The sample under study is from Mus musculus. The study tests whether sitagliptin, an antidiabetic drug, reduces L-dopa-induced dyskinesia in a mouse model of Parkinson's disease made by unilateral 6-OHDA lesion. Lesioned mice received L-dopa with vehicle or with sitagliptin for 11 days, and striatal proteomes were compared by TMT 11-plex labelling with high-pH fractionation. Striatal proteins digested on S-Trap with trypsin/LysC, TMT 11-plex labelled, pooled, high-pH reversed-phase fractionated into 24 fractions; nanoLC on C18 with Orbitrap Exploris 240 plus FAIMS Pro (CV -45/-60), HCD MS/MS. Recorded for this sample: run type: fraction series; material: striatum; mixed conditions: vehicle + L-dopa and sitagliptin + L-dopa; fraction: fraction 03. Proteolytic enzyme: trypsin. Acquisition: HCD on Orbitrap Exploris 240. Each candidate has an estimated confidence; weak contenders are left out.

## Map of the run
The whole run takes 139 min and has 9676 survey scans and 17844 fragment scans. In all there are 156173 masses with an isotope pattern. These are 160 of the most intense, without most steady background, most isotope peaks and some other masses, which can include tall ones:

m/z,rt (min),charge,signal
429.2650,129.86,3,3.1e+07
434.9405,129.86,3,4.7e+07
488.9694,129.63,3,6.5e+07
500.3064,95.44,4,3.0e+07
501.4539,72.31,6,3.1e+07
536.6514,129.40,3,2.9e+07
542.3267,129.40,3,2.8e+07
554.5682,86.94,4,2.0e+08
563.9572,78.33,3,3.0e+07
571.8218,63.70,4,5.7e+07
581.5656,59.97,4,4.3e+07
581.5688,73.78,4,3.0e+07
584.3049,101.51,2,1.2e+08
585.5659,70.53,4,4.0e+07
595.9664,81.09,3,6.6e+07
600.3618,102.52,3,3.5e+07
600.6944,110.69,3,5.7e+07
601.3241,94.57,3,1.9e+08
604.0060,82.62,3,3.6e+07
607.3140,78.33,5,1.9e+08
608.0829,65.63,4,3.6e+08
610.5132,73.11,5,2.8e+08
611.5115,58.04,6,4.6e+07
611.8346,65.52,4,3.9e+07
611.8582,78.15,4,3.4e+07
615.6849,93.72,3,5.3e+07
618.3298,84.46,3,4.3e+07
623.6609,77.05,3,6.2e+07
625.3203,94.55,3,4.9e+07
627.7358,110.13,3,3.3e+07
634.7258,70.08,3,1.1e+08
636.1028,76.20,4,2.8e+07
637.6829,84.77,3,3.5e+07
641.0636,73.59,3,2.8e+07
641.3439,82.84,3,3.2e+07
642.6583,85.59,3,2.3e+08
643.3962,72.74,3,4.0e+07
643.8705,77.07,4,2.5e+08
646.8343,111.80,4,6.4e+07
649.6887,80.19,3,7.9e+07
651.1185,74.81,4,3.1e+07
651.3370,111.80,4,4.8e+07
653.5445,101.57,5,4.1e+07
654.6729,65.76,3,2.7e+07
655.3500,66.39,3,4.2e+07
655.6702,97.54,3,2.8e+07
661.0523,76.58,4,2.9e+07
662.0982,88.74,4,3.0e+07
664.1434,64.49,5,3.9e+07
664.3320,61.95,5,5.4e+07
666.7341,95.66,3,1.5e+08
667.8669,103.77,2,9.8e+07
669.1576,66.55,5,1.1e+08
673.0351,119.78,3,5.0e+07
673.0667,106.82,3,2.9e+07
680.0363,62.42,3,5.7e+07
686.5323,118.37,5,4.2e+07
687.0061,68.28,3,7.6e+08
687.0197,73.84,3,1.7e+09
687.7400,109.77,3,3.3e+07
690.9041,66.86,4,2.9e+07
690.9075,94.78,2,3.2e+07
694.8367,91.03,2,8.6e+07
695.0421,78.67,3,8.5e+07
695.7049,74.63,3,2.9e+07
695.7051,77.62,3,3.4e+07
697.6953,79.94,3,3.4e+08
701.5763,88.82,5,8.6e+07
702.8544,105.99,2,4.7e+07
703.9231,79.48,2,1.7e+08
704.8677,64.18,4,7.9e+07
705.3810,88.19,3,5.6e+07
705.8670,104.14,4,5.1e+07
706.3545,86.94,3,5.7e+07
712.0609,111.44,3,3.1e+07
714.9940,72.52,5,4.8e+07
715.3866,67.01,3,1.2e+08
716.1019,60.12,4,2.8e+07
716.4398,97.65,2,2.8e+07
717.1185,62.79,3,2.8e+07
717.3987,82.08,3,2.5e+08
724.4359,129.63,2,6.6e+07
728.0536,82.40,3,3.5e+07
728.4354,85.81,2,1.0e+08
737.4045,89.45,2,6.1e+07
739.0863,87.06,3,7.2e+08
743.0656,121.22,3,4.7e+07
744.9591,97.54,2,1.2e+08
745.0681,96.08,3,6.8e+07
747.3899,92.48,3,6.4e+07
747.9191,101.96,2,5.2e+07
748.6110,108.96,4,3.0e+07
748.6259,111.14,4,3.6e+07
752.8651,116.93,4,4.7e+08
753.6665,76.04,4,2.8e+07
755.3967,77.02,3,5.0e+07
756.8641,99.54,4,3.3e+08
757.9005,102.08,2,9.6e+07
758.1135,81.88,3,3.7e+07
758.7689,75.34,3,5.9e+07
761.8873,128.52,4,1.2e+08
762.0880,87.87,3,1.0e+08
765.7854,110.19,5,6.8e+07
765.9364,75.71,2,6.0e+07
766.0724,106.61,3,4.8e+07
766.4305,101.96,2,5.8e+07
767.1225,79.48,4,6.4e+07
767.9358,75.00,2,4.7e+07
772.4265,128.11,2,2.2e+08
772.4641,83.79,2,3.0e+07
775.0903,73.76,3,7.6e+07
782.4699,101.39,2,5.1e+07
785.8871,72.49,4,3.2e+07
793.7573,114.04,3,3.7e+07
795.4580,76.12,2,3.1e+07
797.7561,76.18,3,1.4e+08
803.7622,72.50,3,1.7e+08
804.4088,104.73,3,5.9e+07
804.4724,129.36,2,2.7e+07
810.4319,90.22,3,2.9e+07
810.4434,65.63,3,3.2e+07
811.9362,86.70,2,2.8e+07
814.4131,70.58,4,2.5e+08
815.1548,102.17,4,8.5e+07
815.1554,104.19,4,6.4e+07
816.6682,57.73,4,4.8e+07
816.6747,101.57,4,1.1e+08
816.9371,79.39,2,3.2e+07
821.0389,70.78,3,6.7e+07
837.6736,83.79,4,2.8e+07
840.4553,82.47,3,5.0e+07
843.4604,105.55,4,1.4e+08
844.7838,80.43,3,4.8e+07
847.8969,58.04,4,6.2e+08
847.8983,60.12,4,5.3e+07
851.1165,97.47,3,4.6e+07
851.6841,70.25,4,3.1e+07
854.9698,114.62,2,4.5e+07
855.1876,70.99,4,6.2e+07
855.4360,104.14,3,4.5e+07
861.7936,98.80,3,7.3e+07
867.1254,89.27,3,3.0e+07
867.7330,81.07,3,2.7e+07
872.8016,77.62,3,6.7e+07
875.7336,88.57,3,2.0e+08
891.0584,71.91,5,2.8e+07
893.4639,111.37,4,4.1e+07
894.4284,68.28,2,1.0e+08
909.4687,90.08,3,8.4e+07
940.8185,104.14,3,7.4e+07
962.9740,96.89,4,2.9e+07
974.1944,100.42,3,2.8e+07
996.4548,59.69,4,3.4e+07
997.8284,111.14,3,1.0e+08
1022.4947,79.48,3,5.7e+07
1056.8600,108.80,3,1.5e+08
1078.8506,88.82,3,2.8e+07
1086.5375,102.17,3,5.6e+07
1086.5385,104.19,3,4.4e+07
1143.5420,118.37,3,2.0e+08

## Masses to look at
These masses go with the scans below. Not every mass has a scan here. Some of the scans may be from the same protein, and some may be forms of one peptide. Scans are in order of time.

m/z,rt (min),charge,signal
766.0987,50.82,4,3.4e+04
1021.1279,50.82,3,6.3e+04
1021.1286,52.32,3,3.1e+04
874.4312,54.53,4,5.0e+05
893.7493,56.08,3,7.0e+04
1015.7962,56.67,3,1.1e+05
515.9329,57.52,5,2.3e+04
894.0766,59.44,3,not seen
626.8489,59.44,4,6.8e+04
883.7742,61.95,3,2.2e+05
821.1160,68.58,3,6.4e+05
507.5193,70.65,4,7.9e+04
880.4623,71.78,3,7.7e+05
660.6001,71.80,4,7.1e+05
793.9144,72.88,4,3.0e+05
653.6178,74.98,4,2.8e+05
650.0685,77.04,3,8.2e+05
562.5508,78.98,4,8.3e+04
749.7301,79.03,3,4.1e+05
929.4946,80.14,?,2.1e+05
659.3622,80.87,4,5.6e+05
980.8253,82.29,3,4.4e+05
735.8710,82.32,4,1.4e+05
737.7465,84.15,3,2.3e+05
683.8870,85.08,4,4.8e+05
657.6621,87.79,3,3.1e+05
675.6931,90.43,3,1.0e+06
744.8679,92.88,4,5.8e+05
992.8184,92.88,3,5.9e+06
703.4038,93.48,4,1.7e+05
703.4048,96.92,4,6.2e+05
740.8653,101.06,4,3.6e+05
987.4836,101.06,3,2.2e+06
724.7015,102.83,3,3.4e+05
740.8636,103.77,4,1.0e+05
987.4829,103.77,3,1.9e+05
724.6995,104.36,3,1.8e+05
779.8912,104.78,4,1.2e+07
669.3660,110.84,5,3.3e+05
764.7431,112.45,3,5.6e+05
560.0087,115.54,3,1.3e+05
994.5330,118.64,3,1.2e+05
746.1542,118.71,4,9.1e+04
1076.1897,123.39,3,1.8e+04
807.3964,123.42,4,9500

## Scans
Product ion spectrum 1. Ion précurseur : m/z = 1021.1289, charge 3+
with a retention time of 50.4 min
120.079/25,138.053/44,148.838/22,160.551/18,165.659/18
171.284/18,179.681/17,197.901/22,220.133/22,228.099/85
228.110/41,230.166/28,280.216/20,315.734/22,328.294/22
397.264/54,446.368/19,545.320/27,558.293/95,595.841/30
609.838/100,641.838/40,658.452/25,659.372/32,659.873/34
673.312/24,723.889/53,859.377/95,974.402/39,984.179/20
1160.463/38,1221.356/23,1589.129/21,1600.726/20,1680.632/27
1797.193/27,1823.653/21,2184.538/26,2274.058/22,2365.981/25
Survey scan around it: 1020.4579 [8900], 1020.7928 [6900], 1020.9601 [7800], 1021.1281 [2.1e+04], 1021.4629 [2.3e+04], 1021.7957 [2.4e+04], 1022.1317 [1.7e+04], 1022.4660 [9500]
Putative peptide: (tmt)-K(tmt)AYM(ox)QGEVEFEDGEN(deam)GEDGAASPR
ID confidence: very likely, 90%
Source protein: Inositol 1,4,5-trisphosphate-gated calcium channel ITPR1 (Itpr1, P11881)
Peaks accounted for:
120.079	imm. F
230.166	cleaved tag
558.293	y6
641.838	b7^2
658.452	b2
673.312	y7
859.377	y9
974.402	y10
1160.463	y12
1680.632	y16

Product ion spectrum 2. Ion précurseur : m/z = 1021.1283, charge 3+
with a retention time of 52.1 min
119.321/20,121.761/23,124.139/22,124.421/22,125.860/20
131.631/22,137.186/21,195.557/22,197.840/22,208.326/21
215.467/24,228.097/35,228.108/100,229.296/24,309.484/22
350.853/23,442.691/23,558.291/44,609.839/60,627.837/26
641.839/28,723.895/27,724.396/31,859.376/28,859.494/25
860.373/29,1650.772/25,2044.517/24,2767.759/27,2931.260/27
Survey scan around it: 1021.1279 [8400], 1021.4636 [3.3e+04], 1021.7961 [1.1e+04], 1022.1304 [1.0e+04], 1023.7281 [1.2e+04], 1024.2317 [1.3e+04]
The same precursor as scan 1, but 2 min later. The peaks in common include scan 1's b7^2, y6 and y9.
Putative peptide: (tmt)-K(tmt)AYM(ox)QGEVEFEDGEN(deam)GEDGAASPR
ID confidence: toss-up, 60%
Source protein: Inositol 1,4,5-trisphosphate-gated calcium channel ITPR1 (Itpr1, P11881), if the peptide is right
Peaks accounted for:
558.291	y6
641.839	b7^2
859.376	y9
860.373	y9+i

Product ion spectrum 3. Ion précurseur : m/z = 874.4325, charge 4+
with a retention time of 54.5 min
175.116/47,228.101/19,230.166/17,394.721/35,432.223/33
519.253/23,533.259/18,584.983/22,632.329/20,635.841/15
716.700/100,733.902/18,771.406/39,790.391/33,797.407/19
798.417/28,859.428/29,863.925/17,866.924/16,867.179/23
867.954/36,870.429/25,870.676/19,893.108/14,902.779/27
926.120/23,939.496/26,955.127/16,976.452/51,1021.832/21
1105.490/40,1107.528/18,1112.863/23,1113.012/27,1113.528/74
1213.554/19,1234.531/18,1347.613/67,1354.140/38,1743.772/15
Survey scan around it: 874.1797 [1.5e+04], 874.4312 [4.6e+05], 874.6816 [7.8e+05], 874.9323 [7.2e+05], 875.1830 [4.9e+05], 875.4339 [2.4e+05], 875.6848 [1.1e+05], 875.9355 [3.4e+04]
Putative peptide: (tmt)-SDSLRPALNSPVERPSPDLEEGEASVQTER
ID confidence: near certain, 99%
Source protein: E3 ubiquitin-protein ligase AMFR (Amfr, Q9R049)
Peaks accounted for:
175.116	y1
230.166	cleaved tag
394.721	b5^2
432.223	b2
519.253	b3
533.259	y4
632.329	y5
635.841	b10^2
716.700	b18^3
733.902	b12^2
771.406	b5-NH3
790.391	y7
797.407	b20^3
798.417	b13^2
859.428	b22^3
867.954	b14-NH3^2
926.120	b24^3
939.496	b7-NH3
955.127	y26^3
976.452	y9
1021.832	y28^3
1105.490	y10
1107.528	b29^3
1113.012	y20^2
1213.554	y22^2
1234.531	y11
1347.613	y12
1354.140	y25^2
1743.772	y16

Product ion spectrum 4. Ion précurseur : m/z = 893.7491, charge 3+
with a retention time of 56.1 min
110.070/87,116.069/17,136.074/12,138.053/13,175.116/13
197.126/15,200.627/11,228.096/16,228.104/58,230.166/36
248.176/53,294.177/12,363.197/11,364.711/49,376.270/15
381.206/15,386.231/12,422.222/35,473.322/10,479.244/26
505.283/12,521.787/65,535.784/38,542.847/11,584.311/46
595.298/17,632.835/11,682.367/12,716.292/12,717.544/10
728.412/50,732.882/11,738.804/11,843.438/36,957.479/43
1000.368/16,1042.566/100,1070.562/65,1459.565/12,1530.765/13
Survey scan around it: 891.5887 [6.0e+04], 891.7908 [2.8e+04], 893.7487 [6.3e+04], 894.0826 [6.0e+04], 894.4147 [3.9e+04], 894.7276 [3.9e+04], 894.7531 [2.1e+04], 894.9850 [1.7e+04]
Putative peptide: (tmt)-RLNDN(deam)GGLPPVSVDTEESHDSNP
ID confidence: very likely, 90%
Source protein: Neuronal-specific septin-3 (Septin3, Q9Z1S5)
Peaks accounted for:
110.070	imm. H
116.069	y1
197.126	int. PV
230.166	cleaved tag
294.177	int. PPV
364.711	b4^2
381.206	int. PPVS
422.222	b5^2
479.244	b7^2
535.784	b8^2
584.311	b9^2
595.298	int. PPVSVD
632.835	b10^2
682.367	b11^2
728.412	b4
843.438	b5
957.479	b7
1042.566	a8
1070.562	b8

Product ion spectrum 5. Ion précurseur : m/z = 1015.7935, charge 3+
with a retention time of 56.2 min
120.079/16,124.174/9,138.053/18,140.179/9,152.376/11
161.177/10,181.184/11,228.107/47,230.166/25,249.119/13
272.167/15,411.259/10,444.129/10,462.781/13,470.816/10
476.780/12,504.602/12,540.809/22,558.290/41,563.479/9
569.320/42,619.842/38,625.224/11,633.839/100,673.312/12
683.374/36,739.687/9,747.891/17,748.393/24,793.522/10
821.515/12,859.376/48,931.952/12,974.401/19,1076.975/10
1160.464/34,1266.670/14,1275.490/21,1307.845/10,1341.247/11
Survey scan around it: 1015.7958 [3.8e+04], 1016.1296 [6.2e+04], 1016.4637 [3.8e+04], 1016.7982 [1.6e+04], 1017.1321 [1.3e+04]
Relative to scan 1, this peptide measures about 16.01 Da lighter. Recurring here: that scan's y6, y7, y9, y10 and y12. Moved by the same mass, divided by the ion's charge: scan 1's b7^2 to 633.839.
Putative peptide: (tmt)-K(tmt)AYMQGEVEFEDGEN(deam)GEDGAASPR
ID confidence: near certain, 99%
Source protein: Inositol 1,4,5-trisphosphate-gated calcium channel ITPR1 (Itpr1, P11881)
Peaks accounted for:
120.079	imm. F
230.166	cleaved tag
272.167	y2
411.259	b3^2
476.780	b4^2
540.809	b5^2
558.290	y6
569.320	b6^2
633.839	b7^2
673.312	y7
683.374	b8^2
747.891	b9^2
748.393	b9^2+i
793.522	a3
821.515	b3
859.376	y9
974.401	y10
1160.464	y12
1266.670	b7
1275.490	y13

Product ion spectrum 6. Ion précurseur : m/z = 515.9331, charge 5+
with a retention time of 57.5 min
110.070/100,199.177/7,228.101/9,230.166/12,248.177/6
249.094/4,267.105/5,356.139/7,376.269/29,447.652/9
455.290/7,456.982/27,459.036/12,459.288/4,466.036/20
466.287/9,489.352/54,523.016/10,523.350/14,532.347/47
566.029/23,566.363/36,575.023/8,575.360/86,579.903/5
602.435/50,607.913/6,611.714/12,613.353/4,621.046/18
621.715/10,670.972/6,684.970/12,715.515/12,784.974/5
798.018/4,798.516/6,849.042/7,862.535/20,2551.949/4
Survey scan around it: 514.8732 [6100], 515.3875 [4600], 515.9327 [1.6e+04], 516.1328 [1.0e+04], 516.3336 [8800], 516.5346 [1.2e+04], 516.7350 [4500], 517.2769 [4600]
Putative peptide: (tmt)-ITK(tmt)K(tmt)PIPEEHLILK(tmt)
ID confidence: near certain, 99%
Source protein: Protein transport protein Sec31A (Sec31a, Q3UPL0)
Peaks accounted for:
110.070	imm. H
230.166	cleaved tag
249.094	int. EH-H2O
267.105	int. EH
356.139	int. PEE
376.269	y1
456.982	b6^3
489.352	y2
532.347	b8^3
575.360	b9^3
579.903	b4^2
602.435	y3
621.046	b10^3
684.970	b6^2
715.515	y4
798.018	b8^2
798.516	b8^2+i
862.535	b9^2

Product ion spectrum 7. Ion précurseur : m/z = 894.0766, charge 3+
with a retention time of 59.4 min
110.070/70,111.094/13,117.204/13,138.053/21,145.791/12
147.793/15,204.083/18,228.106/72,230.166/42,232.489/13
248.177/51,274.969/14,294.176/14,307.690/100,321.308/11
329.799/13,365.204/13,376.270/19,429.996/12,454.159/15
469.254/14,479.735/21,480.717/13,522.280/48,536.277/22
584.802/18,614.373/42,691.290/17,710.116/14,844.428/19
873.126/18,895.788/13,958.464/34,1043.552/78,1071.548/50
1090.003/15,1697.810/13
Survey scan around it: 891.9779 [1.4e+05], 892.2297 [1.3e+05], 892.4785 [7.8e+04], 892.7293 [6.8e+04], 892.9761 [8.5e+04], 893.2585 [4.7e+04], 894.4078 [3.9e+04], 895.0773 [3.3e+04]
Relative to scan 4, this peptide measures about 0.98 Da heavier. Moved by the same mass, divided by the ion's charge: that scan's b4^2 to 365.204, b5 to 844.428, b7 to 958.464, b7^2 to 479.735, b8 to 1071.548.
Putative peptide: (tmt)-RLN(deam)DN(deam)GGLPPVSVDTEESHDSNP
ID confidence: very likely, 85%
Source protein: Neuronal-specific septin-3 (Septin3, Q9Z1S5)
Peaks accounted for:
110.070	imm. H
230.166	cleaved tag
294.176	int. PPV
307.690	b3^2
365.204	b4^2
454.159	int. HDSN
479.735	b7^2
536.277	b8^2
584.802	b9^2
614.373	b3
844.428	b5
958.464	b7
1043.552	a8
1071.548	b8

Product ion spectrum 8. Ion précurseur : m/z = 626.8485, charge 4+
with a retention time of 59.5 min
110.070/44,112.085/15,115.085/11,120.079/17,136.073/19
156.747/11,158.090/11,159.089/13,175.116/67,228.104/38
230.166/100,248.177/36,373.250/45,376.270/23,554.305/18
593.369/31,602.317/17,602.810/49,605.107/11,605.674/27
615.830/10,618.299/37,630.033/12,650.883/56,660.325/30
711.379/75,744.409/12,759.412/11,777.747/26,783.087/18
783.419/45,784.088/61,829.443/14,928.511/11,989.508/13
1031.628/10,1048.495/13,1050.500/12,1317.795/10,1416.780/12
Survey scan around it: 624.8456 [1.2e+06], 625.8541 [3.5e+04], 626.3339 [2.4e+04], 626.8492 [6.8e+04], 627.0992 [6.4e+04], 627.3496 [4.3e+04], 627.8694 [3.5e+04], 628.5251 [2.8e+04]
Putative peptide: (tmt)-WSDNK(tmt)DDILK(tmt)GGDVVR
ID confidence: very likely, 90%
Source protein: Inositol 1,4,5-trisphosphate-gated calcium channel ITPR1 (Itpr1, P11881)
Peaks accounted for:
112.085	imm. R-NH3
158.090	y1-NH3
159.089	imm. W
175.116	y1
230.166	cleaved tag
373.250	y3
593.369	y9^2
602.317	y6
602.810	b6^2
618.299	b3
650.883	y10^2
660.325	b7^2
711.379	b13^3
744.409	b14^3

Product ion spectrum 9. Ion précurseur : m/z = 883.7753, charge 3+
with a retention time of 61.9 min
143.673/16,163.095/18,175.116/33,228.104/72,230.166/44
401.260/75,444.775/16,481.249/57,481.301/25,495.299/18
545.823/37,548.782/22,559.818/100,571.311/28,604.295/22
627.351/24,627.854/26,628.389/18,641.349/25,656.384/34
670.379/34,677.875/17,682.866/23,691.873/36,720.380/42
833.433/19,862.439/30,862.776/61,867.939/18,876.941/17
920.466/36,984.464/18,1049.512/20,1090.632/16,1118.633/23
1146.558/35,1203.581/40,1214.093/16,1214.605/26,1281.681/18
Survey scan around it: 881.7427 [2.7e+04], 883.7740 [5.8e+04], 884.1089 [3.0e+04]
Putative peptide: (tmt)-VK(tmt)DSTEYTGPESYVAEM(ox)IR
ID confidence: near certain, 99%
Source protein: Inositol 1,4,5-trisphosphate-gated calcium channel ITPR1 (Itpr1, P11881)
Peaks accounted for:
175.116	y1
230.166	cleaved tag
401.260	b3^2
444.775	b4^2
495.299	b5^2
559.818	b6^2
571.311	y5-CH4SO
641.349	b7^2
670.379	y6-CH4SO
682.866	b8-H2O^2
691.873	b8^2
720.380	b9^2
833.433	b11^2
862.439	precursor-CH4SO^3
862.776	precursor-CH4SO^3+i
867.939	b12-H2O^2
876.941	b12^2
920.466	y8-CH4SO
984.464	y8
1049.512	y9-CH4SO
1090.632	a6
1118.633	b6
1146.558	y10-CH4SO
1203.581	y11-CH4SO
1281.681	b7

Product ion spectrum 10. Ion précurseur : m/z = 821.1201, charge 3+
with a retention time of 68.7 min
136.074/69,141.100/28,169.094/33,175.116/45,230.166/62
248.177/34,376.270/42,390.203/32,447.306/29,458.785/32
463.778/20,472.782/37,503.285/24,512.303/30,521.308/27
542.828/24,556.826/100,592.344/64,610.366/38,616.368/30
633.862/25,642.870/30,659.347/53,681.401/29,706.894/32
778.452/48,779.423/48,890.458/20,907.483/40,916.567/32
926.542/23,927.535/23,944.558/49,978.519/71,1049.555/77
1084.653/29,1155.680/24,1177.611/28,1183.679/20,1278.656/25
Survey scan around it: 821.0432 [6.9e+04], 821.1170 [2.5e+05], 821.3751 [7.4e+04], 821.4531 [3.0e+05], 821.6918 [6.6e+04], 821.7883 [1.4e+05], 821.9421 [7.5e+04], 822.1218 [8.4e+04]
Putative peptide: (tmt)-RVTITGSPAATQAAQYLISQR
ID confidence: near certain, 99%
Source protein: RNA-binding protein Nova-2 (Nova2, A0A1W2P872)
Peaks accounted for:
136.074	imm. Y
141.100	int. PA-CO
169.094	int. PA
175.116	y1
230.166	cleaved tag
390.203	y3
463.778	b7-H2O^2
472.782	b7^2
503.285	y4
512.303	b8-H2O^2
521.308	b8^2
556.826	b9^2
592.344	b10^2
616.368	y5
633.862	b11-H2O^2
642.870	b11^2
706.894	b12^2
779.423	y6
890.458	y7-NH3
907.483	y7
916.567	a7
926.542	b7-H2O
927.535	b7-NH3
944.558	b7
978.519	y8
1049.555	y9
1155.680	a10
1177.611	y10
1183.679	b10
1278.656	y11

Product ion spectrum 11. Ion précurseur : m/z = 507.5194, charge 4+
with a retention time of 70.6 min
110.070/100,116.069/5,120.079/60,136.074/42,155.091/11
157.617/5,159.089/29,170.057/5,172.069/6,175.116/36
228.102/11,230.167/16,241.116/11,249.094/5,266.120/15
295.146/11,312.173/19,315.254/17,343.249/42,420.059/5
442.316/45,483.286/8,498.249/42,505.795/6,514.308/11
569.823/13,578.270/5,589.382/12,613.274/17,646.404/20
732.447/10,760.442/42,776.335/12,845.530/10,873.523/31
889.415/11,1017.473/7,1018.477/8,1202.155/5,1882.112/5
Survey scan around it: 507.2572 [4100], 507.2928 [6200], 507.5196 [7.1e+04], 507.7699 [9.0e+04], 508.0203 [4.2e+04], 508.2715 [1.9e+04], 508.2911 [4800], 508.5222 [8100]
Putative peptide: (tmt)-IVFGNIHQIYDWHR
ID confidence: near certain, 99%
Source protein: Triple functional domain protein (Trio, Q0KL02)
Peaks accounted for:
110.070	imm. H
120.079	imm. F
136.074	imm. Y
159.089	imm. W
172.069	int. GN
175.116	y1
230.167	cleaved tag
241.116	y3-NH3^2
266.120	int. HQ
295.146	y2-NH3
312.173	y2
315.254	a1
343.249	b1
442.316	b2
498.249	y3
505.795	b7^2
569.823	b8^2
589.382	b3
613.274	y4
646.404	b4
732.447	a5
760.442	b5
776.335	y5
845.530	a6
873.523	b6
889.415	y6
1017.473	y7
1018.477	y7+i

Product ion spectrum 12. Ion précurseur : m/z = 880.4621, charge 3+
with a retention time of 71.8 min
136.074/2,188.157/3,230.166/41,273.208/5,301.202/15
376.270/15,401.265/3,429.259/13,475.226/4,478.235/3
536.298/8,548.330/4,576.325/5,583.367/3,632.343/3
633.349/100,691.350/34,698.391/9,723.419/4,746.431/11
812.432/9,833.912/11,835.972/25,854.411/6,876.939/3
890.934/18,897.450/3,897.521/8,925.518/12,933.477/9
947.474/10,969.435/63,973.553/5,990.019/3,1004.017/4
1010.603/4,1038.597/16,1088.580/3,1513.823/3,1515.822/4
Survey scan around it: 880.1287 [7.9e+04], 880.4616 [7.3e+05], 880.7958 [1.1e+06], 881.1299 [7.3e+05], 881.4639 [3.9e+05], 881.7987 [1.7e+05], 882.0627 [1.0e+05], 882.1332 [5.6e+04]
Putative peptide: (tmt)-AQFDYDPQK(tmt)DNLIPC(cam)K(tmt)
ID confidence: near certain, 99%
Source protein: 55 kDa erythrocyte membrane protein (Mpp1, P70290)
Peaks accounted for:
136.074	imm. Y
230.166	cleaved tag
273.208	a1
301.202	b1
376.270	y1
401.265	a2
429.259	b2
536.298	y2
548.330	a3
576.325	b3
583.367	int. PQK(tmt)
633.349	y3
691.350	b4
698.391	int. DPQK(tmt)
723.419	y8^2
746.431	y4
812.432	int. PQK(tmt)DN
833.912	b10^2
835.972	y10^2
854.411	b5
890.934	b11^2
925.518	int. PQK(tmt)DNL
947.474	b12^2
969.435	b6
973.553	y6
1004.017	b13^2
1088.580	y7

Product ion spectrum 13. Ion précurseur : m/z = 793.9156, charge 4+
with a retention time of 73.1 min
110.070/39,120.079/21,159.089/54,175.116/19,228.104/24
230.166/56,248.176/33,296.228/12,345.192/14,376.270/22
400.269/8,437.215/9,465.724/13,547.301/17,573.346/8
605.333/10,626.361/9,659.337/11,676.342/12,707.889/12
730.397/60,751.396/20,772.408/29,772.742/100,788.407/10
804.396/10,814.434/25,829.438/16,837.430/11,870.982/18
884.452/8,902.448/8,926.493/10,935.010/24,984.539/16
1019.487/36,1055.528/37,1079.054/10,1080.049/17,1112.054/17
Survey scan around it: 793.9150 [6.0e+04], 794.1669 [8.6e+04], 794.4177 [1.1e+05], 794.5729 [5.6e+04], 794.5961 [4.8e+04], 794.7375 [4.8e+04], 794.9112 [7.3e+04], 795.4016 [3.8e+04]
Putative peptide: (tmt)-AVM(ox)EQSGAWVQLSQK(tmt)PEGINLQER
ID confidence: very likely, 90%
Source protein: RNA-binding protein Nova-2 (Nova2, A0A1W2P872)
Peaks accounted for:
159.089	imm. W
175.116	y1
230.166	cleaved tag
400.269	b2
547.301	b3
573.346	int. SQK(tmt)
659.337	y5
676.342	b4
804.396	b5
814.434	y12^2
829.438	y7
870.982	y13^2
884.452	b7-CH4SO
926.493	y14-NH3^2
935.010	y14^2
984.539	y15^2
1019.487	b8
1055.528	y9

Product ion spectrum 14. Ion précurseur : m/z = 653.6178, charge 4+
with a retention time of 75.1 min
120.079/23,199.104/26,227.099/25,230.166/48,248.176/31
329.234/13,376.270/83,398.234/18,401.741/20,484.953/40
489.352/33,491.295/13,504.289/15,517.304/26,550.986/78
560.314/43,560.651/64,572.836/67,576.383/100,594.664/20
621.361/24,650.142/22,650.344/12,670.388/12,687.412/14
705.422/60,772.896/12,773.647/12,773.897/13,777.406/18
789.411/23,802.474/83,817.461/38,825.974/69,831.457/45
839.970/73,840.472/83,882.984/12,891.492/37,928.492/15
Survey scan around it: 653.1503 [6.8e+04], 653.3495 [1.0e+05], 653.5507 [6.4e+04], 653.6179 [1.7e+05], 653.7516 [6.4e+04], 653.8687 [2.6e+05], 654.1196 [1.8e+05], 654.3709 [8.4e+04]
Putative peptide: (tmt)-VYFRLPRPPPPEMPESLK(tmt)
ID confidence: near certain, 99%
Source protein: Solute carrier family 25 member 3 (Slc25a3, Q8VEM8)
Peaks accounted for:
120.079	imm. F
199.104	int. PE-CO
227.099	int. PE
230.166	cleaved tag
329.234	b1
376.270	y1
398.234	b4^2
401.741	y5^2
484.953	b10^3
489.352	y2
517.304	b11^3
560.314	b12^3
560.651	b12^3+i
572.836	b7-NH3^2
576.383	y3
687.412	y4-H2O
705.422	y4
802.474	y5
831.457	b12-NH3^2
839.970	b12^2
840.472	b12^2+i

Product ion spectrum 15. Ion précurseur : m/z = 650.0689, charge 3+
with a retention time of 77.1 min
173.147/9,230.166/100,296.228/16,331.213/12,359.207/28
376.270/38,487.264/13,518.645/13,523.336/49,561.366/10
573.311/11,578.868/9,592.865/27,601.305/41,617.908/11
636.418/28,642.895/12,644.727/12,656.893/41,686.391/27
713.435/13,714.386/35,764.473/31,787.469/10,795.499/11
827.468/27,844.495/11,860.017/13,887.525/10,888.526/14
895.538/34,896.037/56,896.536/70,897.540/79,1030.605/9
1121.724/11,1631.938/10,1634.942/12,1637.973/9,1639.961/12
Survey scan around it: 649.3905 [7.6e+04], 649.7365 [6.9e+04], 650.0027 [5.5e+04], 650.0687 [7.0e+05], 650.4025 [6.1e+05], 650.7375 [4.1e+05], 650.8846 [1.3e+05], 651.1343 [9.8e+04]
Putative peptide: (tmt)-EQNILK(tmt)QIFK(tmt)
ID confidence: near certain, 99%
Source protein: Inositol 1,4,5-trisphosphate-gated calcium channel ITPR1 (Itpr1, P11881)
Peaks accounted for:
230.166	cleaved tag
331.213	a1
359.207	b1
376.270	y1
487.264	b2
523.336	y2
561.366	y5^2
573.311	a3
592.865	b6^2
601.305	b3
617.908	y6^2
636.418	y3
656.893	b7^2
686.391	a4
713.435	b8^2
714.386	b4
764.473	y4
795.499	y9^2
827.468	b5
1121.724	y5

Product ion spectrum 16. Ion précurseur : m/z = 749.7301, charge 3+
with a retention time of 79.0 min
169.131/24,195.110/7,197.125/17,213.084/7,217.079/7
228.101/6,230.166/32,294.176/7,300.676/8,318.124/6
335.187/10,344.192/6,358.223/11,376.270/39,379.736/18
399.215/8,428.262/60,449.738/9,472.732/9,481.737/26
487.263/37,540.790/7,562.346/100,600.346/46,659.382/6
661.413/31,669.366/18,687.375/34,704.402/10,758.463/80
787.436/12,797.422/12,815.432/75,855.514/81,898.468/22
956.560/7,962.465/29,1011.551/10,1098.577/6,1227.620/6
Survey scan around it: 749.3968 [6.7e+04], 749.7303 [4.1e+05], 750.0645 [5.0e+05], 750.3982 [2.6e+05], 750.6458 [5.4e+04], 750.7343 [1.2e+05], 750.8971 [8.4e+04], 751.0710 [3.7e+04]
Putative peptide: (tmt)-QELSQM(ox)LSETPPVWK(tmt)
ID confidence: near certain, 99%
Source protein: Calcium uptake protein 3, mitochondrial (Micu3, Q9CTY5)
Peaks accounted for:
169.131	int. PV-CO
195.110	int. PP
197.125	int. PV
217.079	int. SE
230.166	cleaved tag
294.176	int. PPV
318.124	int. SET
358.223	b1
376.270	y1
379.736	y4^2
428.262	y5^2
487.263	b2
562.346	y2
600.346	b3
659.382	a4
661.413	y3
669.366	b4-H2O
687.375	b4
758.463	y4
787.436	a5
797.422	b5-H2O
815.432	b5
855.514	y5
898.468	b6-CH4SO
956.560	y6
962.465	b6
1011.551	b7-CH4SO
1098.577	b8-CH4SO
1227.620	b9-CH4SO

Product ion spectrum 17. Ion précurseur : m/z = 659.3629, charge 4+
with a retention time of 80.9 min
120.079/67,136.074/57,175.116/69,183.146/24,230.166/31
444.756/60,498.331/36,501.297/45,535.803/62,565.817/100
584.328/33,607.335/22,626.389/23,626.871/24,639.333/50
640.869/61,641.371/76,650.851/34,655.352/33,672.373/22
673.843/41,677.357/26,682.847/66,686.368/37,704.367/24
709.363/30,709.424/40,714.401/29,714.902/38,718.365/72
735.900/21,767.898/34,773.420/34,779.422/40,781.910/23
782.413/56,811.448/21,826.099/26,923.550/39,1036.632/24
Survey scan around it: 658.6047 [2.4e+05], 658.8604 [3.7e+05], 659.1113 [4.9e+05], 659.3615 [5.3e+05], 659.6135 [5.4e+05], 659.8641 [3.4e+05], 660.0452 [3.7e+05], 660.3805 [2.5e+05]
Putative peptide: (tmt)-AK(tmt)DDLEM(ox)SAVITIM(ox)QPILR
ID confidence: near certain, 99%
Source protein: Inositol 1,4,5-trisphosphate-gated calcium channel ITPR1 (Itpr1, P11881)
Peaks accounted for:
175.116	y1
230.166	cleaved tag
444.756	b4^2
498.331	y4
501.297	b5^2
565.817	b6^2
626.389	y5
626.871	y11-H2O^2
639.333	b7^2
673.843	b8-H2O^2
682.847	b8^2
709.363	b9-H2O^2
709.424	y6-CH4SO
718.365	b9^2
767.898	b10^2
773.420	y6
923.550	y8-CH4SO
1036.632	y9-CH4SO

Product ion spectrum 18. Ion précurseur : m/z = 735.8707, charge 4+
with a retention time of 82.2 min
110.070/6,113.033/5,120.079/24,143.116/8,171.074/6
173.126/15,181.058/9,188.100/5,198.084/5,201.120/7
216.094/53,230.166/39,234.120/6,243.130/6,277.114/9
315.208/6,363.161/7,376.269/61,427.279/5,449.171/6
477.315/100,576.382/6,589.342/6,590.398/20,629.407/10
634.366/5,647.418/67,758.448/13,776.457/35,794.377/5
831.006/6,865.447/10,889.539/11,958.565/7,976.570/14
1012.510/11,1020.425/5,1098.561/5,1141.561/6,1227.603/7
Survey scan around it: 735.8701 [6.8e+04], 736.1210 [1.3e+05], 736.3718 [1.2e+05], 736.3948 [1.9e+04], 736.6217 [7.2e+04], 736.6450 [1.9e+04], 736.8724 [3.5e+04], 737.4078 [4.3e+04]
Putative peptide: TNFGSSK(tmt)FEFETNM(ox)VSLEGLTK(tmt)
ID confidence: near certain, 99%
Source protein: Triple functional domain protein (Trio, Q0KL02)
Peaks accounted for:
120.079	imm. F
173.126	int. SL-CO
188.100	a2
198.084	b2-H2O
201.120	int. SL
216.094	b2
230.166	cleaved tag
243.130	int. LE
277.114	int. FE
315.208	y4-H2O^2
363.161	b3
376.269	y1
477.315	y2
589.342	int. GSSK(tmt)
590.398	y3
629.407	y4-H2O
634.366	int. K(tmt)FE
647.418	y4
758.448	y5-H2O
776.457	y5
889.539	y6
958.565	y7-H2O
976.570	y7
1098.561	b8
1227.603	b9

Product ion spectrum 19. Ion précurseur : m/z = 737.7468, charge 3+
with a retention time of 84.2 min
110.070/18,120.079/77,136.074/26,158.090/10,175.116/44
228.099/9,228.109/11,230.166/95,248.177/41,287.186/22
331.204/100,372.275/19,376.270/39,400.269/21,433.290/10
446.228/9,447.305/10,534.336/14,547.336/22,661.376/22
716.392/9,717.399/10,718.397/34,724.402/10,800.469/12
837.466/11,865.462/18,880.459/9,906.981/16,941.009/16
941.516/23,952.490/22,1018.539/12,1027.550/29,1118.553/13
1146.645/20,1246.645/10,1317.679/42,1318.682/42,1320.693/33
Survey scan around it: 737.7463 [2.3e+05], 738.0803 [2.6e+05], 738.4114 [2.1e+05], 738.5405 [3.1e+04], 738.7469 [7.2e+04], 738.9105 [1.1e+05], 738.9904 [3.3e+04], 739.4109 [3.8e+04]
Putative peptide: (tmt)-GIFNGFSITLK(tmt)EDGVR
ID confidence: near certain, 99%
Source protein: Solute carrier family 25 member 3 (Slc25a3, Q8VEM8)
Peaks accounted for:
120.079	imm. F
158.090	y1-NH3
175.116	y1
230.166	cleaved tag
287.186	b1
331.204	y3
372.275	a2
400.269	b2
446.228	y4
547.336	b3
661.376	b4
718.397	b5
837.466	a6
865.462	b6
941.009	b13^2
941.516	b13^2+i
952.490	b7
1146.645	y8

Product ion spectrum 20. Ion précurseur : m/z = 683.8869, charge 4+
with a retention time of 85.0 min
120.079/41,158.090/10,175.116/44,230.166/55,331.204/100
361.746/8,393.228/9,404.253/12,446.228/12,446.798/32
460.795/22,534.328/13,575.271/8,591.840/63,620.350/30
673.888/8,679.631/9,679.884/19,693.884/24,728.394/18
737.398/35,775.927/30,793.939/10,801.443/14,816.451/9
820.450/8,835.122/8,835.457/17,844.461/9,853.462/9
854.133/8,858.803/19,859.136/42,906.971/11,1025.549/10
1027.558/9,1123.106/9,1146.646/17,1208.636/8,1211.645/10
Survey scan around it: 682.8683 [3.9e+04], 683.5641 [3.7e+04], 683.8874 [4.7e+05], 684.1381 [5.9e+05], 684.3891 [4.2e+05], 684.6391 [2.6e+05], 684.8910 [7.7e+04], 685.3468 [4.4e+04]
Against scan 19, this peptide measures about 521.30 Da heavier. The peaks in common include that scan's y1, y3, y4 and y8.
Putative peptide: (tmt)-YK(tmt)GIFN(deam)GFSITLK(tmt)EDGVR
ID confidence: near certain, 99%
Source protein: Solute carrier family 25 member 3 (Slc25a3, Q8VEM8)
Peaks accounted for:
120.079	imm. F
158.090	y1-NH3
175.116	y1
230.166	cleaved tag
331.204	y3
393.228	b1
404.253	b3^2
446.228	y4
460.795	b4^2
534.328	b5^2
575.271	y5
591.840	b6^2
620.350	b7^2
673.888	y10^2
679.631	precursor-NH3^4
679.884	precursor-NH3^4+i
693.884	b8^2
728.394	b9-H2O^2
737.398	b9^2
775.927	y12^2
793.939	b10^2
801.443	b15^3
820.450	b16^3
835.457	b11-H2O^2
844.461	b11^2
906.971	y14^2
1146.646	y8

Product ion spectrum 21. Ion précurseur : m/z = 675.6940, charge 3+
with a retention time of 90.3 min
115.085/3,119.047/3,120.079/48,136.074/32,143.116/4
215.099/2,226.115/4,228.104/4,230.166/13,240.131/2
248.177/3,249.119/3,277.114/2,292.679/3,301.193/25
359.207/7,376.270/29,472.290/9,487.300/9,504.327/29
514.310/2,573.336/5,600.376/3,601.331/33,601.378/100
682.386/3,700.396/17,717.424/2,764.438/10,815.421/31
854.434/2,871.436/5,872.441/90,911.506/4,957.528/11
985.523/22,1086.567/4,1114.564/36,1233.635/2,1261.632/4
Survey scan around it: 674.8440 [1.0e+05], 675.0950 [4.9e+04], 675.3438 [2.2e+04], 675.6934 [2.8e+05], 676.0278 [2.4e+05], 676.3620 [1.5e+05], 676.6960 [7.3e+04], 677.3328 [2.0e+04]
Putative peptide: (tmt)-ELEVN(deam)GIEFYPQK(tmt)
ID confidence: near certain, 99%
Source protein: Neuronal-specific septin-3 (Septin3, Q9Z1S5)
Peaks accounted for:
120.079	imm. F
136.074	imm. Y
215.099	int. VN(deam)
226.115	int. PQ
230.166	cleaved tag
249.119	int. EF-CO
277.114	int. EF
292.679	y3-NH3^2
301.193	y3^2
359.207	b1
376.270	y1
472.290	b2
487.300	y2-NH3
504.327	y2
573.336	a3
601.331	b3
601.378	y3
682.386	b4-H2O
700.396	b4
764.438	y4
815.421	b5
854.434	b6-H2O
872.441	b6
911.506	y5
957.528	a7
985.523	b7
1086.567	a8
1114.564	b8
1233.635	a9
1261.632	b9

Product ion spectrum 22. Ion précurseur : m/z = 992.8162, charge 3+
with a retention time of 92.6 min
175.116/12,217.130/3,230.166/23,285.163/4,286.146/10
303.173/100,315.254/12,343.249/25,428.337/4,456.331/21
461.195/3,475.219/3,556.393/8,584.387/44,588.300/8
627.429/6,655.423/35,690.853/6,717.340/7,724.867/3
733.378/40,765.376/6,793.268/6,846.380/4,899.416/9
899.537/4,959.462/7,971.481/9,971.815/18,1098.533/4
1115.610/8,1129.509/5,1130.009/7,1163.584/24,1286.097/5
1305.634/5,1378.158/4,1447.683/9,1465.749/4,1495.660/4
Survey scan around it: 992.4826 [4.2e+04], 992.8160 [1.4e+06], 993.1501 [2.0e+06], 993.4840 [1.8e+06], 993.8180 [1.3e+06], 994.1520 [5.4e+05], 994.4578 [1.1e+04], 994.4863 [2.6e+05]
Putative peptide: (tmt)-LLQAPFTDC(cam)GDGPM(ox)LRLEELGDQR
ID confidence: near certain, 99%
Source protein: Inositol 1,4,5-trisphosphate-gated calcium channel ITPR1 (Itpr1, P11881)
Peaks accounted for:
175.116	y1
230.166	cleaved tag
285.163	y2-H2O
286.146	y2-NH3
303.173	y2
315.254	a1
343.249	b1
428.337	a2
456.331	b2
461.195	int. PFTD
475.219	y4
556.393	a3
584.387	b3
588.300	y5
627.429	a4
655.423	b4
717.340	y6
733.378	y13-CH4SO^2
765.376	y13^2
846.380	y7
899.537	b6
959.462	y8
971.481	precursor-CH4SO^3
971.815	precursor-CH4SO^3+i
1098.533	y9-NH3
1115.610	b8
1447.683	b11
1465.749	y13-CH4SO

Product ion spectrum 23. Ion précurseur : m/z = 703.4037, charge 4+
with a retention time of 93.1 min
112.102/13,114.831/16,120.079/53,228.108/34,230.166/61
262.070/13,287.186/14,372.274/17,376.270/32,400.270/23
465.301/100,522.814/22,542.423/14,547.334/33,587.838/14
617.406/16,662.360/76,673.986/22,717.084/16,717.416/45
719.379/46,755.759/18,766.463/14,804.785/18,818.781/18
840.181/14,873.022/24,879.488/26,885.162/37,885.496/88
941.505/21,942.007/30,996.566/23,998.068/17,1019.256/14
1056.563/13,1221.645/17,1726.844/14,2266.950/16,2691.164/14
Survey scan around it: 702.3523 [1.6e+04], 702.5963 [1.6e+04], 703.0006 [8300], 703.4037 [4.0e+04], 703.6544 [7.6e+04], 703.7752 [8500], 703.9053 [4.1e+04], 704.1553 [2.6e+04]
Compared with scan 19, this peptide measures about 599.37 Da heavier. Recurring here: scan 19's b1, b2 and b3.
Putative peptide: (tmt)-GIFN(deam)GFSITLK(tmt)EDGVRGLAK(tmt)
ID confidence: very likely, 90%
Source protein: Solute carrier family 25 member 3 (Slc25a3, Q8VEM8)
Peaks accounted for:
120.079	imm. F
230.166	cleaved tag
287.186	b1
372.274	a2
376.270	y1
400.270	b2
465.301	y7^2
522.814	y8^2
547.334	b3
617.406	y4
662.360	b4
717.084	y16^3
719.379	b5
873.022	y12^2
941.505	b13^2
942.007	b13^2+i

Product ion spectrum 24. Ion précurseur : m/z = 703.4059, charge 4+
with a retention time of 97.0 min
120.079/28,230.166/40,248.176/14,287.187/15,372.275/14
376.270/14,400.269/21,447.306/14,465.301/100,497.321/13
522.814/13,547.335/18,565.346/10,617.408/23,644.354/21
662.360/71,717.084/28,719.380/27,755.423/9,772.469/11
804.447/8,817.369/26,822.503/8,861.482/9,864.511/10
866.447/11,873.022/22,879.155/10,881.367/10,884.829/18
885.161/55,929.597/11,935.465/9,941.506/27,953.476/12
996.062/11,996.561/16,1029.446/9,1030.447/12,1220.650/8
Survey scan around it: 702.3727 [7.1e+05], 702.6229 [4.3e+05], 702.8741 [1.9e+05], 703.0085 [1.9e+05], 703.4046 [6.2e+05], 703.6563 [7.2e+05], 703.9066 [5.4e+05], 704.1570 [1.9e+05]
Same precursor as scan 23, but 4 min later. Recurring here: scan 23's b5, b13^2, y1, y4, y7^2, y8^2, y12^2 and y16^3.
Putative peptide: (tmt)-GIFN(deam)GFSITLK(tmt)EDGVRGLAK(tmt)
ID confidence: near certain, 99%
Source protein: Solute carrier family 25 member 3 (Slc25a3, Q8VEM8)
Peaks accounted for:
120.079	imm. F
230.166	cleaved tag
287.187	b1
372.275	a2
376.270	y1
400.269	b2
447.306	y2
465.301	y7^2
522.814	y8^2
547.335	b3
617.408	y4
644.354	b4-H2O
662.360	b4
717.084	y16^3
719.380	b5
755.423	y17^3
804.447	y18^3
822.503	y11^2
864.511	y12-NH3^2
866.447	b6
873.022	y12^2
929.597	y7
935.465	b7-H2O
941.506	b13^2
953.476	b7

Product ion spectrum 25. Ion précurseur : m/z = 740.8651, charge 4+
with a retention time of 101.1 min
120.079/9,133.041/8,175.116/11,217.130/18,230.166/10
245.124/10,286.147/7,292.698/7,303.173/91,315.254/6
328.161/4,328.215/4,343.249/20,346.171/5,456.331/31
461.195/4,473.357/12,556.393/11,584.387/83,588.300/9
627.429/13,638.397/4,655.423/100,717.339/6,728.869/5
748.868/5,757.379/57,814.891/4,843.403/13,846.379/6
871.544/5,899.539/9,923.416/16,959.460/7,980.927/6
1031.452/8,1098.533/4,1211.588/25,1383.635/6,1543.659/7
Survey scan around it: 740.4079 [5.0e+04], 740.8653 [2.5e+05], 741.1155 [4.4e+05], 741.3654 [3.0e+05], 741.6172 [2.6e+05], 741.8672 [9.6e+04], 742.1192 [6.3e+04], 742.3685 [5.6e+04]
Compared with scan 22, this peptide measures about 16.00 Da lighter. The peaks in common include that scan's b4, b6, y1, y2, y5, y6, y7 and y8. Shifted by that mass, divided by the ion's charge: scan 22's y13^2 to 757.379.
Putative peptide: (tmt)-LLQAPFTDC(cam)GDGPMLRLEELGDQR
ID confidence: near certain, 99%
Source protein: Inositol 1,4,5-trisphosphate-gated calcium channel ITPR1 (Itpr1, P11881)
Peaks accounted for:
120.079	imm. F
133.041	imm. C(cam)
175.116	y1
217.130	int. PF-CO
230.166	cleaved tag
245.124	int. PF
286.147	y2-NH3
303.173	y2
315.254	a1
328.161	int. PFT-H2O
343.249	b1
346.171	int. PFT
456.331	b2
461.195	int. PFTD
556.393	a3
584.387	b3
588.300	y5
627.429	a4
638.397	b4-NH3
655.423	b4
717.339	y6
728.869	y12^2
748.868	y13-NH3^2
757.379	y13^2
814.891	y14^2
843.403	y15^2
846.379	y7
871.544	a6
899.539	b6
923.416	y16^2
959.460	y8
980.927	y17^2
1031.452	y18^2
1098.533	y9-NH3

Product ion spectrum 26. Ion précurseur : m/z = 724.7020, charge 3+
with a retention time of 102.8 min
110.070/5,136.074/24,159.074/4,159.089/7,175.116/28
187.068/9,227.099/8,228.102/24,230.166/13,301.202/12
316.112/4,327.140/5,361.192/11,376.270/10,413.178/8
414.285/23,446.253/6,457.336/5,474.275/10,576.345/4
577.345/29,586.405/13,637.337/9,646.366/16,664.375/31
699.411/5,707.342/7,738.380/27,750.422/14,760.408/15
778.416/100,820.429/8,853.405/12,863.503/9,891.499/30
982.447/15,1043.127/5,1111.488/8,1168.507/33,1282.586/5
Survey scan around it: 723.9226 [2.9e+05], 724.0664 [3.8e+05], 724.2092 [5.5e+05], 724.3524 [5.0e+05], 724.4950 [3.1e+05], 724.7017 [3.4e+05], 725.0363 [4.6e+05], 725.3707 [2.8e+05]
Putative peptide: (tmt)-ALYSNILGEEN(deam)TYLWR
ID confidence: near certain, 99%
Source protein: Solute carrier family 25 member 3 (Slc25a3, Q8VEM8)
Peaks accounted for:
136.074	imm. Y
159.074	int. GE-CO
159.089	imm. W
175.116	y1
187.068	int. GE
230.166	cleaved tag
301.202	b1
361.192	y2
414.285	b2
474.275	y3
577.345	b3
637.337	y4
646.366	b4-H2O
664.375	b4
738.380	y5
750.422	a5
760.408	b5-H2O
778.416	b5
853.405	y6
863.503	a6
891.499	b6
982.447	y7
1111.488	y8
1168.507	y9

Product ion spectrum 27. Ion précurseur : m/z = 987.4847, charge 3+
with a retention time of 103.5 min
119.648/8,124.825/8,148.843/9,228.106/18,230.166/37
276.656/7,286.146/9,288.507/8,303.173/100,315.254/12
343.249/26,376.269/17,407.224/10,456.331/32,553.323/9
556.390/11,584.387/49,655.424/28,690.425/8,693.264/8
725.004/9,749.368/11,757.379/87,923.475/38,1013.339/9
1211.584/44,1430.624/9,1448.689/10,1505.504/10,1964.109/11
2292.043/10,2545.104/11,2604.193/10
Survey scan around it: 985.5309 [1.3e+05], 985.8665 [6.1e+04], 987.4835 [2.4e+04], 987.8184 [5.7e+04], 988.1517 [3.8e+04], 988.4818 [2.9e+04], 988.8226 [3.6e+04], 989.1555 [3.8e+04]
The same neutral mass as scan 25, in a different charge state, but 2 min later. The peaks in common include scan 25's b1, b2, b3, b4, y2 and y13^2.
Putative peptide: (tmt)-LLQAPFTDC(cam)GDGPMLRLEELGDQR
ID confidence: very likely, 90%
Source protein: Inositol 1,4,5-trisphosphate-gated calcium channel ITPR1 (Itpr1, P11881)
Peaks accounted for:
230.166	cleaved tag
286.146	y2-NH3
303.173	y2
315.254	a1
343.249	b1
456.331	b2
556.390	a3
584.387	b3
655.424	b4
757.379	y13^2

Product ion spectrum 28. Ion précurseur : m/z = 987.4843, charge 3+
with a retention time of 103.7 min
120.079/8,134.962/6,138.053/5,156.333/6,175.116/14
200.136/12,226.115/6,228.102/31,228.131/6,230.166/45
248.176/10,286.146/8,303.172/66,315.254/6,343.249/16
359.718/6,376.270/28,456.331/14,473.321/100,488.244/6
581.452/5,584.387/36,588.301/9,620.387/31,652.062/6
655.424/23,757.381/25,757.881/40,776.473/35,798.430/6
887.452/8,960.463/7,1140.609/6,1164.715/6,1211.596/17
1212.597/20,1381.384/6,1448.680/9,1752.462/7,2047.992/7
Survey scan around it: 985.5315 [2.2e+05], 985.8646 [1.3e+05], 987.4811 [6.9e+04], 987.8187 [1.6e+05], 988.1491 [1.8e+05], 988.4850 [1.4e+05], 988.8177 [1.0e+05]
The same neutral mass as scan 25, in a different charge state, but 3 min later. Recurring here: scan 25's b1, b2, b3, b4, y1, y2, y5 and y13^2.
Putative peptide: (tmt)-LLQAPFTDC(cam)GDGPMLRLEELGDQR
ID confidence: very likely, 90%
Source protein: Inositol 1,4,5-trisphosphate-gated calcium channel ITPR1 (Itpr1, P11881)
Peaks accounted for:
120.079	imm. F
175.116	y1
230.166	cleaved tag
286.146	y2-NH3
303.172	y2
315.254	a1
343.249	b1
456.331	b2
584.387	b3
588.301	y5
655.424	b4
757.381	y13^2
757.881	y13^2+i

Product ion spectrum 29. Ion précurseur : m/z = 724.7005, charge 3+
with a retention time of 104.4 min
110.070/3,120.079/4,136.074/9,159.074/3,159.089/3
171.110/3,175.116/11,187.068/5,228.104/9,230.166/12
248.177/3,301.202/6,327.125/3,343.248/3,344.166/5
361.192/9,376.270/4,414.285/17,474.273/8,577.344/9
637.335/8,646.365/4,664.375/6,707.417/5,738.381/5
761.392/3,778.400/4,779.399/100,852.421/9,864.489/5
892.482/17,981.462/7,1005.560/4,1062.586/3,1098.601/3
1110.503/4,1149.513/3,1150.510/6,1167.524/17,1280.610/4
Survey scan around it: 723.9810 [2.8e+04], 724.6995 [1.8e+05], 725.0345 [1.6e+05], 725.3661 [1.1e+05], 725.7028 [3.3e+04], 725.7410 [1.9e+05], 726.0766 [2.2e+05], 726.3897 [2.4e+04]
The same precursor as scan 26, but 2 min later. A modification may sit on another residue here, which would move the fragments between the two sites. Recurring here: scan 26's b2, b3, b4, y1, y2, y3, y4 and y5.
Putative peptide: (tmt)-ALYSN(deam)ILGEENTYLWR
ID confidence: near certain, 99%
Source protein: Solute carrier family 25 member 3 (Slc25a3, Q8VEM8)
Peaks accounted for:
136.074	imm. Y
159.074	int. GE-CO
159.089	imm. W
171.110	int. LG
175.116	y1
187.068	int. GE
230.166	cleaved tag
301.202	b1
344.166	y2-NH3
361.192	y2
414.285	b2
474.273	y3
577.344	b3
637.335	y4
646.365	b4-H2O
664.375	b4
738.381	y5
761.392	b5-H2O
779.399	b5
852.421	y6
864.489	a6
892.482	b6
981.462	y7
1005.560	b7
1062.586	b8
1110.503	y8
1149.513	y9-H2O
1167.524	y9
1280.610	y10

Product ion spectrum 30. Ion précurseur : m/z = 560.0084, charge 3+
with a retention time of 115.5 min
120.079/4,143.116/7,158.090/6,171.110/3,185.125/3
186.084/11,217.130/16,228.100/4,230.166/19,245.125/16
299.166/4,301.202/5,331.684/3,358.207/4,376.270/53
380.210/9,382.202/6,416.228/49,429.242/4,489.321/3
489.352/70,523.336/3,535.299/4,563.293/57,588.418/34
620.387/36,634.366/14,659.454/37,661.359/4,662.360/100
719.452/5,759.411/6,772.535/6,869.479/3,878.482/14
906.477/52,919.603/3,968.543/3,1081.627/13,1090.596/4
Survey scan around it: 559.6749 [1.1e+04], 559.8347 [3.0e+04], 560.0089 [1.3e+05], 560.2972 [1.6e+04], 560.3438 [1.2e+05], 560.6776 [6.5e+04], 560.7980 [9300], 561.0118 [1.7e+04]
Putative peptide: (tmt)-AN(deam)FVPFIAVLK(tmt)
ID confidence: near certain, 99%
Source protein: AFG1-like ATPase (Afg1l, Q3V384)
Peaks accounted for:
120.079	imm. F
143.116	int. AV-CO
171.110	int. AV
185.125	int. IA
217.130	int. PF-CO
230.166	cleaved tag
245.125	int. PF
301.202	b1
358.207	int. PFI
376.270	y1
416.228	b2
429.242	int. PFIA
489.352	y2
535.299	a3
563.293	b3
588.418	y3
634.366	a4
659.454	y4
662.360	b4
759.411	b5
772.535	y5
878.482	a6
906.477	b6
919.603	y6
1090.596	b8

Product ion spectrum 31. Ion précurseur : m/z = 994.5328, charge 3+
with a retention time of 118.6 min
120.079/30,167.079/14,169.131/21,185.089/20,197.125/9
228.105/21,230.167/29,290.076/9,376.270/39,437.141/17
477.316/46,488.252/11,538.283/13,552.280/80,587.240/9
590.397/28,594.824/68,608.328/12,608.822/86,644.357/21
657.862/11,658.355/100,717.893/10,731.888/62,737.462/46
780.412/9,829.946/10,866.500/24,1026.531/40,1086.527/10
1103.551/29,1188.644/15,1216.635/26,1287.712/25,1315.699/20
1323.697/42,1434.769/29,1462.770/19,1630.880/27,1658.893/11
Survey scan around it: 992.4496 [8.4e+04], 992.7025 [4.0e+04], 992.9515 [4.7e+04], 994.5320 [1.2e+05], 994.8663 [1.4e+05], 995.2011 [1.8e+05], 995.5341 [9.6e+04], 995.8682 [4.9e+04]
Putative peptide: (tmt)-LDRTMEQIVFPVPSIC(cam)EFLTK(tmt)
ID confidence: near certain, 99%
Source protein: Inositol 1,4,5-trisphosphate-gated calcium channel ITPR1 (Itpr1, P11881)
Peaks accounted for:
120.079	imm. F
167.079	int. PS-H2O
169.131	int. PV-CO
185.089	int. PS
197.125	int. PV
230.167	cleaved tag
290.076	int. C(cam)E
376.270	y1
437.141	int. C(cam)EF
477.316	y2
488.252	b6^2
552.280	b7^2
587.240	int. PSIC(cam)E
590.397	y3
608.822	b8^2
658.355	b9^2
731.888	b10^2
737.462	y4
780.412	b11^2
829.946	b12^2
866.500	y5
1026.531	y6
1086.527	b7-NH3
1103.551	b7
1188.644	a8
1216.635	b8
1287.712	a9
1315.699	b9
1323.697	y9
1434.769	a10
1462.770	b10
1658.893	b12

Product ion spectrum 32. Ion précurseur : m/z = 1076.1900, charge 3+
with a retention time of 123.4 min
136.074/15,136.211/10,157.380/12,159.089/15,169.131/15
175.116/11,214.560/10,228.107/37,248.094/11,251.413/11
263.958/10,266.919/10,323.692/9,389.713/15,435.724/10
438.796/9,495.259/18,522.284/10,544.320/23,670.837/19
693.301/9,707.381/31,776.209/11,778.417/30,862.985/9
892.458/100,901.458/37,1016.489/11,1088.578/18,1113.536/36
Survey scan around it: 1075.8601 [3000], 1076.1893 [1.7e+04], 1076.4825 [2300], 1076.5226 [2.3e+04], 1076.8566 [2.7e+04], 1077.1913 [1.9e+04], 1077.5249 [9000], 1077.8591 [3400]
Putative peptide: (tmt)-ATAAYANPVWTALFDYEPN(deam)GQDELALR
ID confidence: very likely, 90%
Source protein: Mitogen-activated protein kinase kinase kinase 11 (Map3k11, Q80XI6)
Peaks accounted for:
136.074	imm. Y
159.089	imm. W
175.116	y1
544.320	b4
707.381	b5
778.417	b6
892.458	b7
901.458	y8
1016.489	y9
1088.578	b9
1113.536	y10

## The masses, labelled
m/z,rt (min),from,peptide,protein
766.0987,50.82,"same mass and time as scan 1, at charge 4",(tmt)-K(tmt)AYM(ox)QGEVEFEDGEN(deam)GEDGAASPR,Itpr1
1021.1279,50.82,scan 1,(tmt)-K(tmt)AYM(ox)QGEVEFEDGEN(deam)GEDGAASPR,Itpr1
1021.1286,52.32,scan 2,(tmt)-K(tmt)AYM(ox)QGEVEFEDGEN(deam)GEDGAASPR (uncertain),"Itpr1, if the peptide is right"
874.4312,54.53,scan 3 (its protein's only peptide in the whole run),(tmt)-SDSLRPALNSPVERPSPDLEEGEASVQTER,Amfr (rests on one peptide)
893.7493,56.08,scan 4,(tmt)-RLNDN(deam)GGLPPVSVDTEESHDSNP,Septin3
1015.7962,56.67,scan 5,(tmt)-K(tmt)AYMQGEVEFEDGEN(deam)GEDGAASPR,Itpr1
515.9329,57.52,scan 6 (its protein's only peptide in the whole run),(tmt)-ITK(tmt)K(tmt)PIPEEHLILK(tmt),Sec31a (rests on one peptide)
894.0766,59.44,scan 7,(tmt)-RLN(deam)DN(deam)GGLPPVSVDTEESHDSNP,Septin3
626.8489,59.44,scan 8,(tmt)-WSDNK(tmt)DDILK(tmt)GGDVVR,Itpr1
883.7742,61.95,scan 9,(tmt)-VK(tmt)DSTEYTGPESYVAEM(ox)IR,Itpr1
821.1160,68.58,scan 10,(tmt)-RVTITGSPAATQAAQYLISQR,Nova2
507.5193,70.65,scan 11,(tmt)-IVFGNIHQIYDWHR,Trio
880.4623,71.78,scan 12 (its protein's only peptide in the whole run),(tmt)-AQFDYDPQK(tmt)DNLIPC(cam)K(tmt),Mpp1 (rests on one peptide)
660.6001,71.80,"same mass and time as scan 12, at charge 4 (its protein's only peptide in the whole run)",(tmt)-AQFDYDPQK(tmt)DNLIPC(cam)K(tmt),Mpp1 (rests on one peptide)
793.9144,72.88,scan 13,(tmt)-AVM(ox)EQSGAWVQLSQK(tmt)PEGINLQER,Nova2
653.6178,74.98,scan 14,(tmt)-VYFRLPRPPPPEMPESLK(tmt),Slc25a3
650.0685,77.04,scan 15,(tmt)-EQNILK(tmt)QIFK(tmt),Itpr1
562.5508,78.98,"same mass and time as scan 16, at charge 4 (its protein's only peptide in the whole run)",(tmt)-QELSQM(ox)LSETPPVWK(tmt),Micu3 (rests on one peptide)
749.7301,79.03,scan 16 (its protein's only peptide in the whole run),(tmt)-QELSQM(ox)LSETPPVWK(tmt),Micu3 (rests on one peptide)
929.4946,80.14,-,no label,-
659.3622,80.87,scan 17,(tmt)-AK(tmt)DDLEM(ox)SAVITIM(ox)QPILR,Itpr1
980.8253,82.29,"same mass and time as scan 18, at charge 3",TNFGSSK(tmt)FEFETNM(ox)VSLEGLTK(tmt),Trio
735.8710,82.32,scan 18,TNFGSSK(tmt)FEFETNM(ox)VSLEGLTK(tmt),Trio
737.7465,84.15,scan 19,(tmt)-GIFNGFSITLK(tmt)EDGVR,Slc25a3
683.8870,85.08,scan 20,(tmt)-YK(tmt)GIFN(deam)GFSITLK(tmt)EDGVR,Slc25a3
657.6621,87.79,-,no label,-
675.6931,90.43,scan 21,(tmt)-ELEVN(deam)GIEFYPQK(tmt),Septin3
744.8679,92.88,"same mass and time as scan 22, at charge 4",(tmt)-LLQAPFTDC(cam)GDGPM(ox)LRLEELGDQR,Itpr1
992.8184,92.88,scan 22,(tmt)-LLQAPFTDC(cam)GDGPM(ox)LRLEELGDQR,Itpr1
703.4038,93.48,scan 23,(tmt)-GIFN(deam)GFSITLK(tmt)EDGVRGLAK(tmt),Slc25a3
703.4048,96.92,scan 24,(tmt)-GIFN(deam)GFSITLK(tmt)EDGVRGLAK(tmt),Slc25a3
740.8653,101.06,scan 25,(tmt)-LLQAPFTDC(cam)GDGPMLRLEELGDQR,Itpr1
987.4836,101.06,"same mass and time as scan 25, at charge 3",(tmt)-LLQAPFTDC(cam)GDGPMLRLEELGDQR,Itpr1
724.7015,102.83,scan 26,(tmt)-ALYSNILGEEN(deam)TYLWR,Slc25a3
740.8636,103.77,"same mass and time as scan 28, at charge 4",(tmt)-LLQAPFTDC(cam)GDGPMLRLEELGDQR,Itpr1
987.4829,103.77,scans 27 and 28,(tmt)-LLQAPFTDC(cam)GDGPMLRLEELGDQR,Itpr1
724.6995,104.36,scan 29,(tmt)-ALYSN(deam)ILGEENTYLWR,Slc25a3
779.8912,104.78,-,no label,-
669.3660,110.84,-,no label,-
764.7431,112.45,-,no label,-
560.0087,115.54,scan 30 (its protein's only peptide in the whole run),(tmt)-AN(deam)FVPFIAVLK(tmt),Afg1l (rests on one peptide)
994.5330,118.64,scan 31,(tmt)-LDRTMEQIVFPVPSIC(cam)EFLTK(tmt),Itpr1
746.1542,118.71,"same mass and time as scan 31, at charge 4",(tmt)-LDRTMEQIVFPVPSIC(cam)EFLTK(tmt),Itpr1
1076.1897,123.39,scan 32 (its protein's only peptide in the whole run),(tmt)-ATAAYANPVWTALFDYEPN(deam)GQDELALR,Map3k11 (rests on one peptide)
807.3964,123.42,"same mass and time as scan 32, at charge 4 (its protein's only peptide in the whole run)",(tmt)-ATAAYANPVWTALFDYEPN(deam)GQDELALR,Map3k11 (rests on one peptide)

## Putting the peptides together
- Scans 1, 5, 8, 9, 15, 17, 22, 25, 27, 28 and 31: 7 peptides of Inositol 1,4,5-trisphosphate-gated calcium channel ITPR1 (Itpr1, P11881). These scans cover residues 226-241, 512-545, 1952-1970, 2126-2149, 2200-2220 and 2649-2667 of its 2749 residues. Scan 2 may belong here too.
- Scans 4, 7 and 21: 2 peptides of Neuronal-specific septin-3 (Septin3, Q9Z1S5). These scans cover residues 227-239 and 328-350 of its 350 residues.
- Scans 10 and 13: 2 peptides of RNA-binding protein Nova-2 (Nova2, A0A1W2P872). These scans cover residues 155-178 and 456-476 of its 492 residues.
- Scans 11 and 18: 2 peptides of Triple functional domain protein (Trio, Q0KL02). These scans cover residues 170-191 and 2014-2027 of its 3102 residues.
- Scans 14, 19, 20, 23, 24, 26 and 29: 5 peptides of Solute carrier family 25 member 3 (Slc25a3, Q8VEM8). These scans cover residues 95-116, 141-156 and 333-350 of its 357 residues.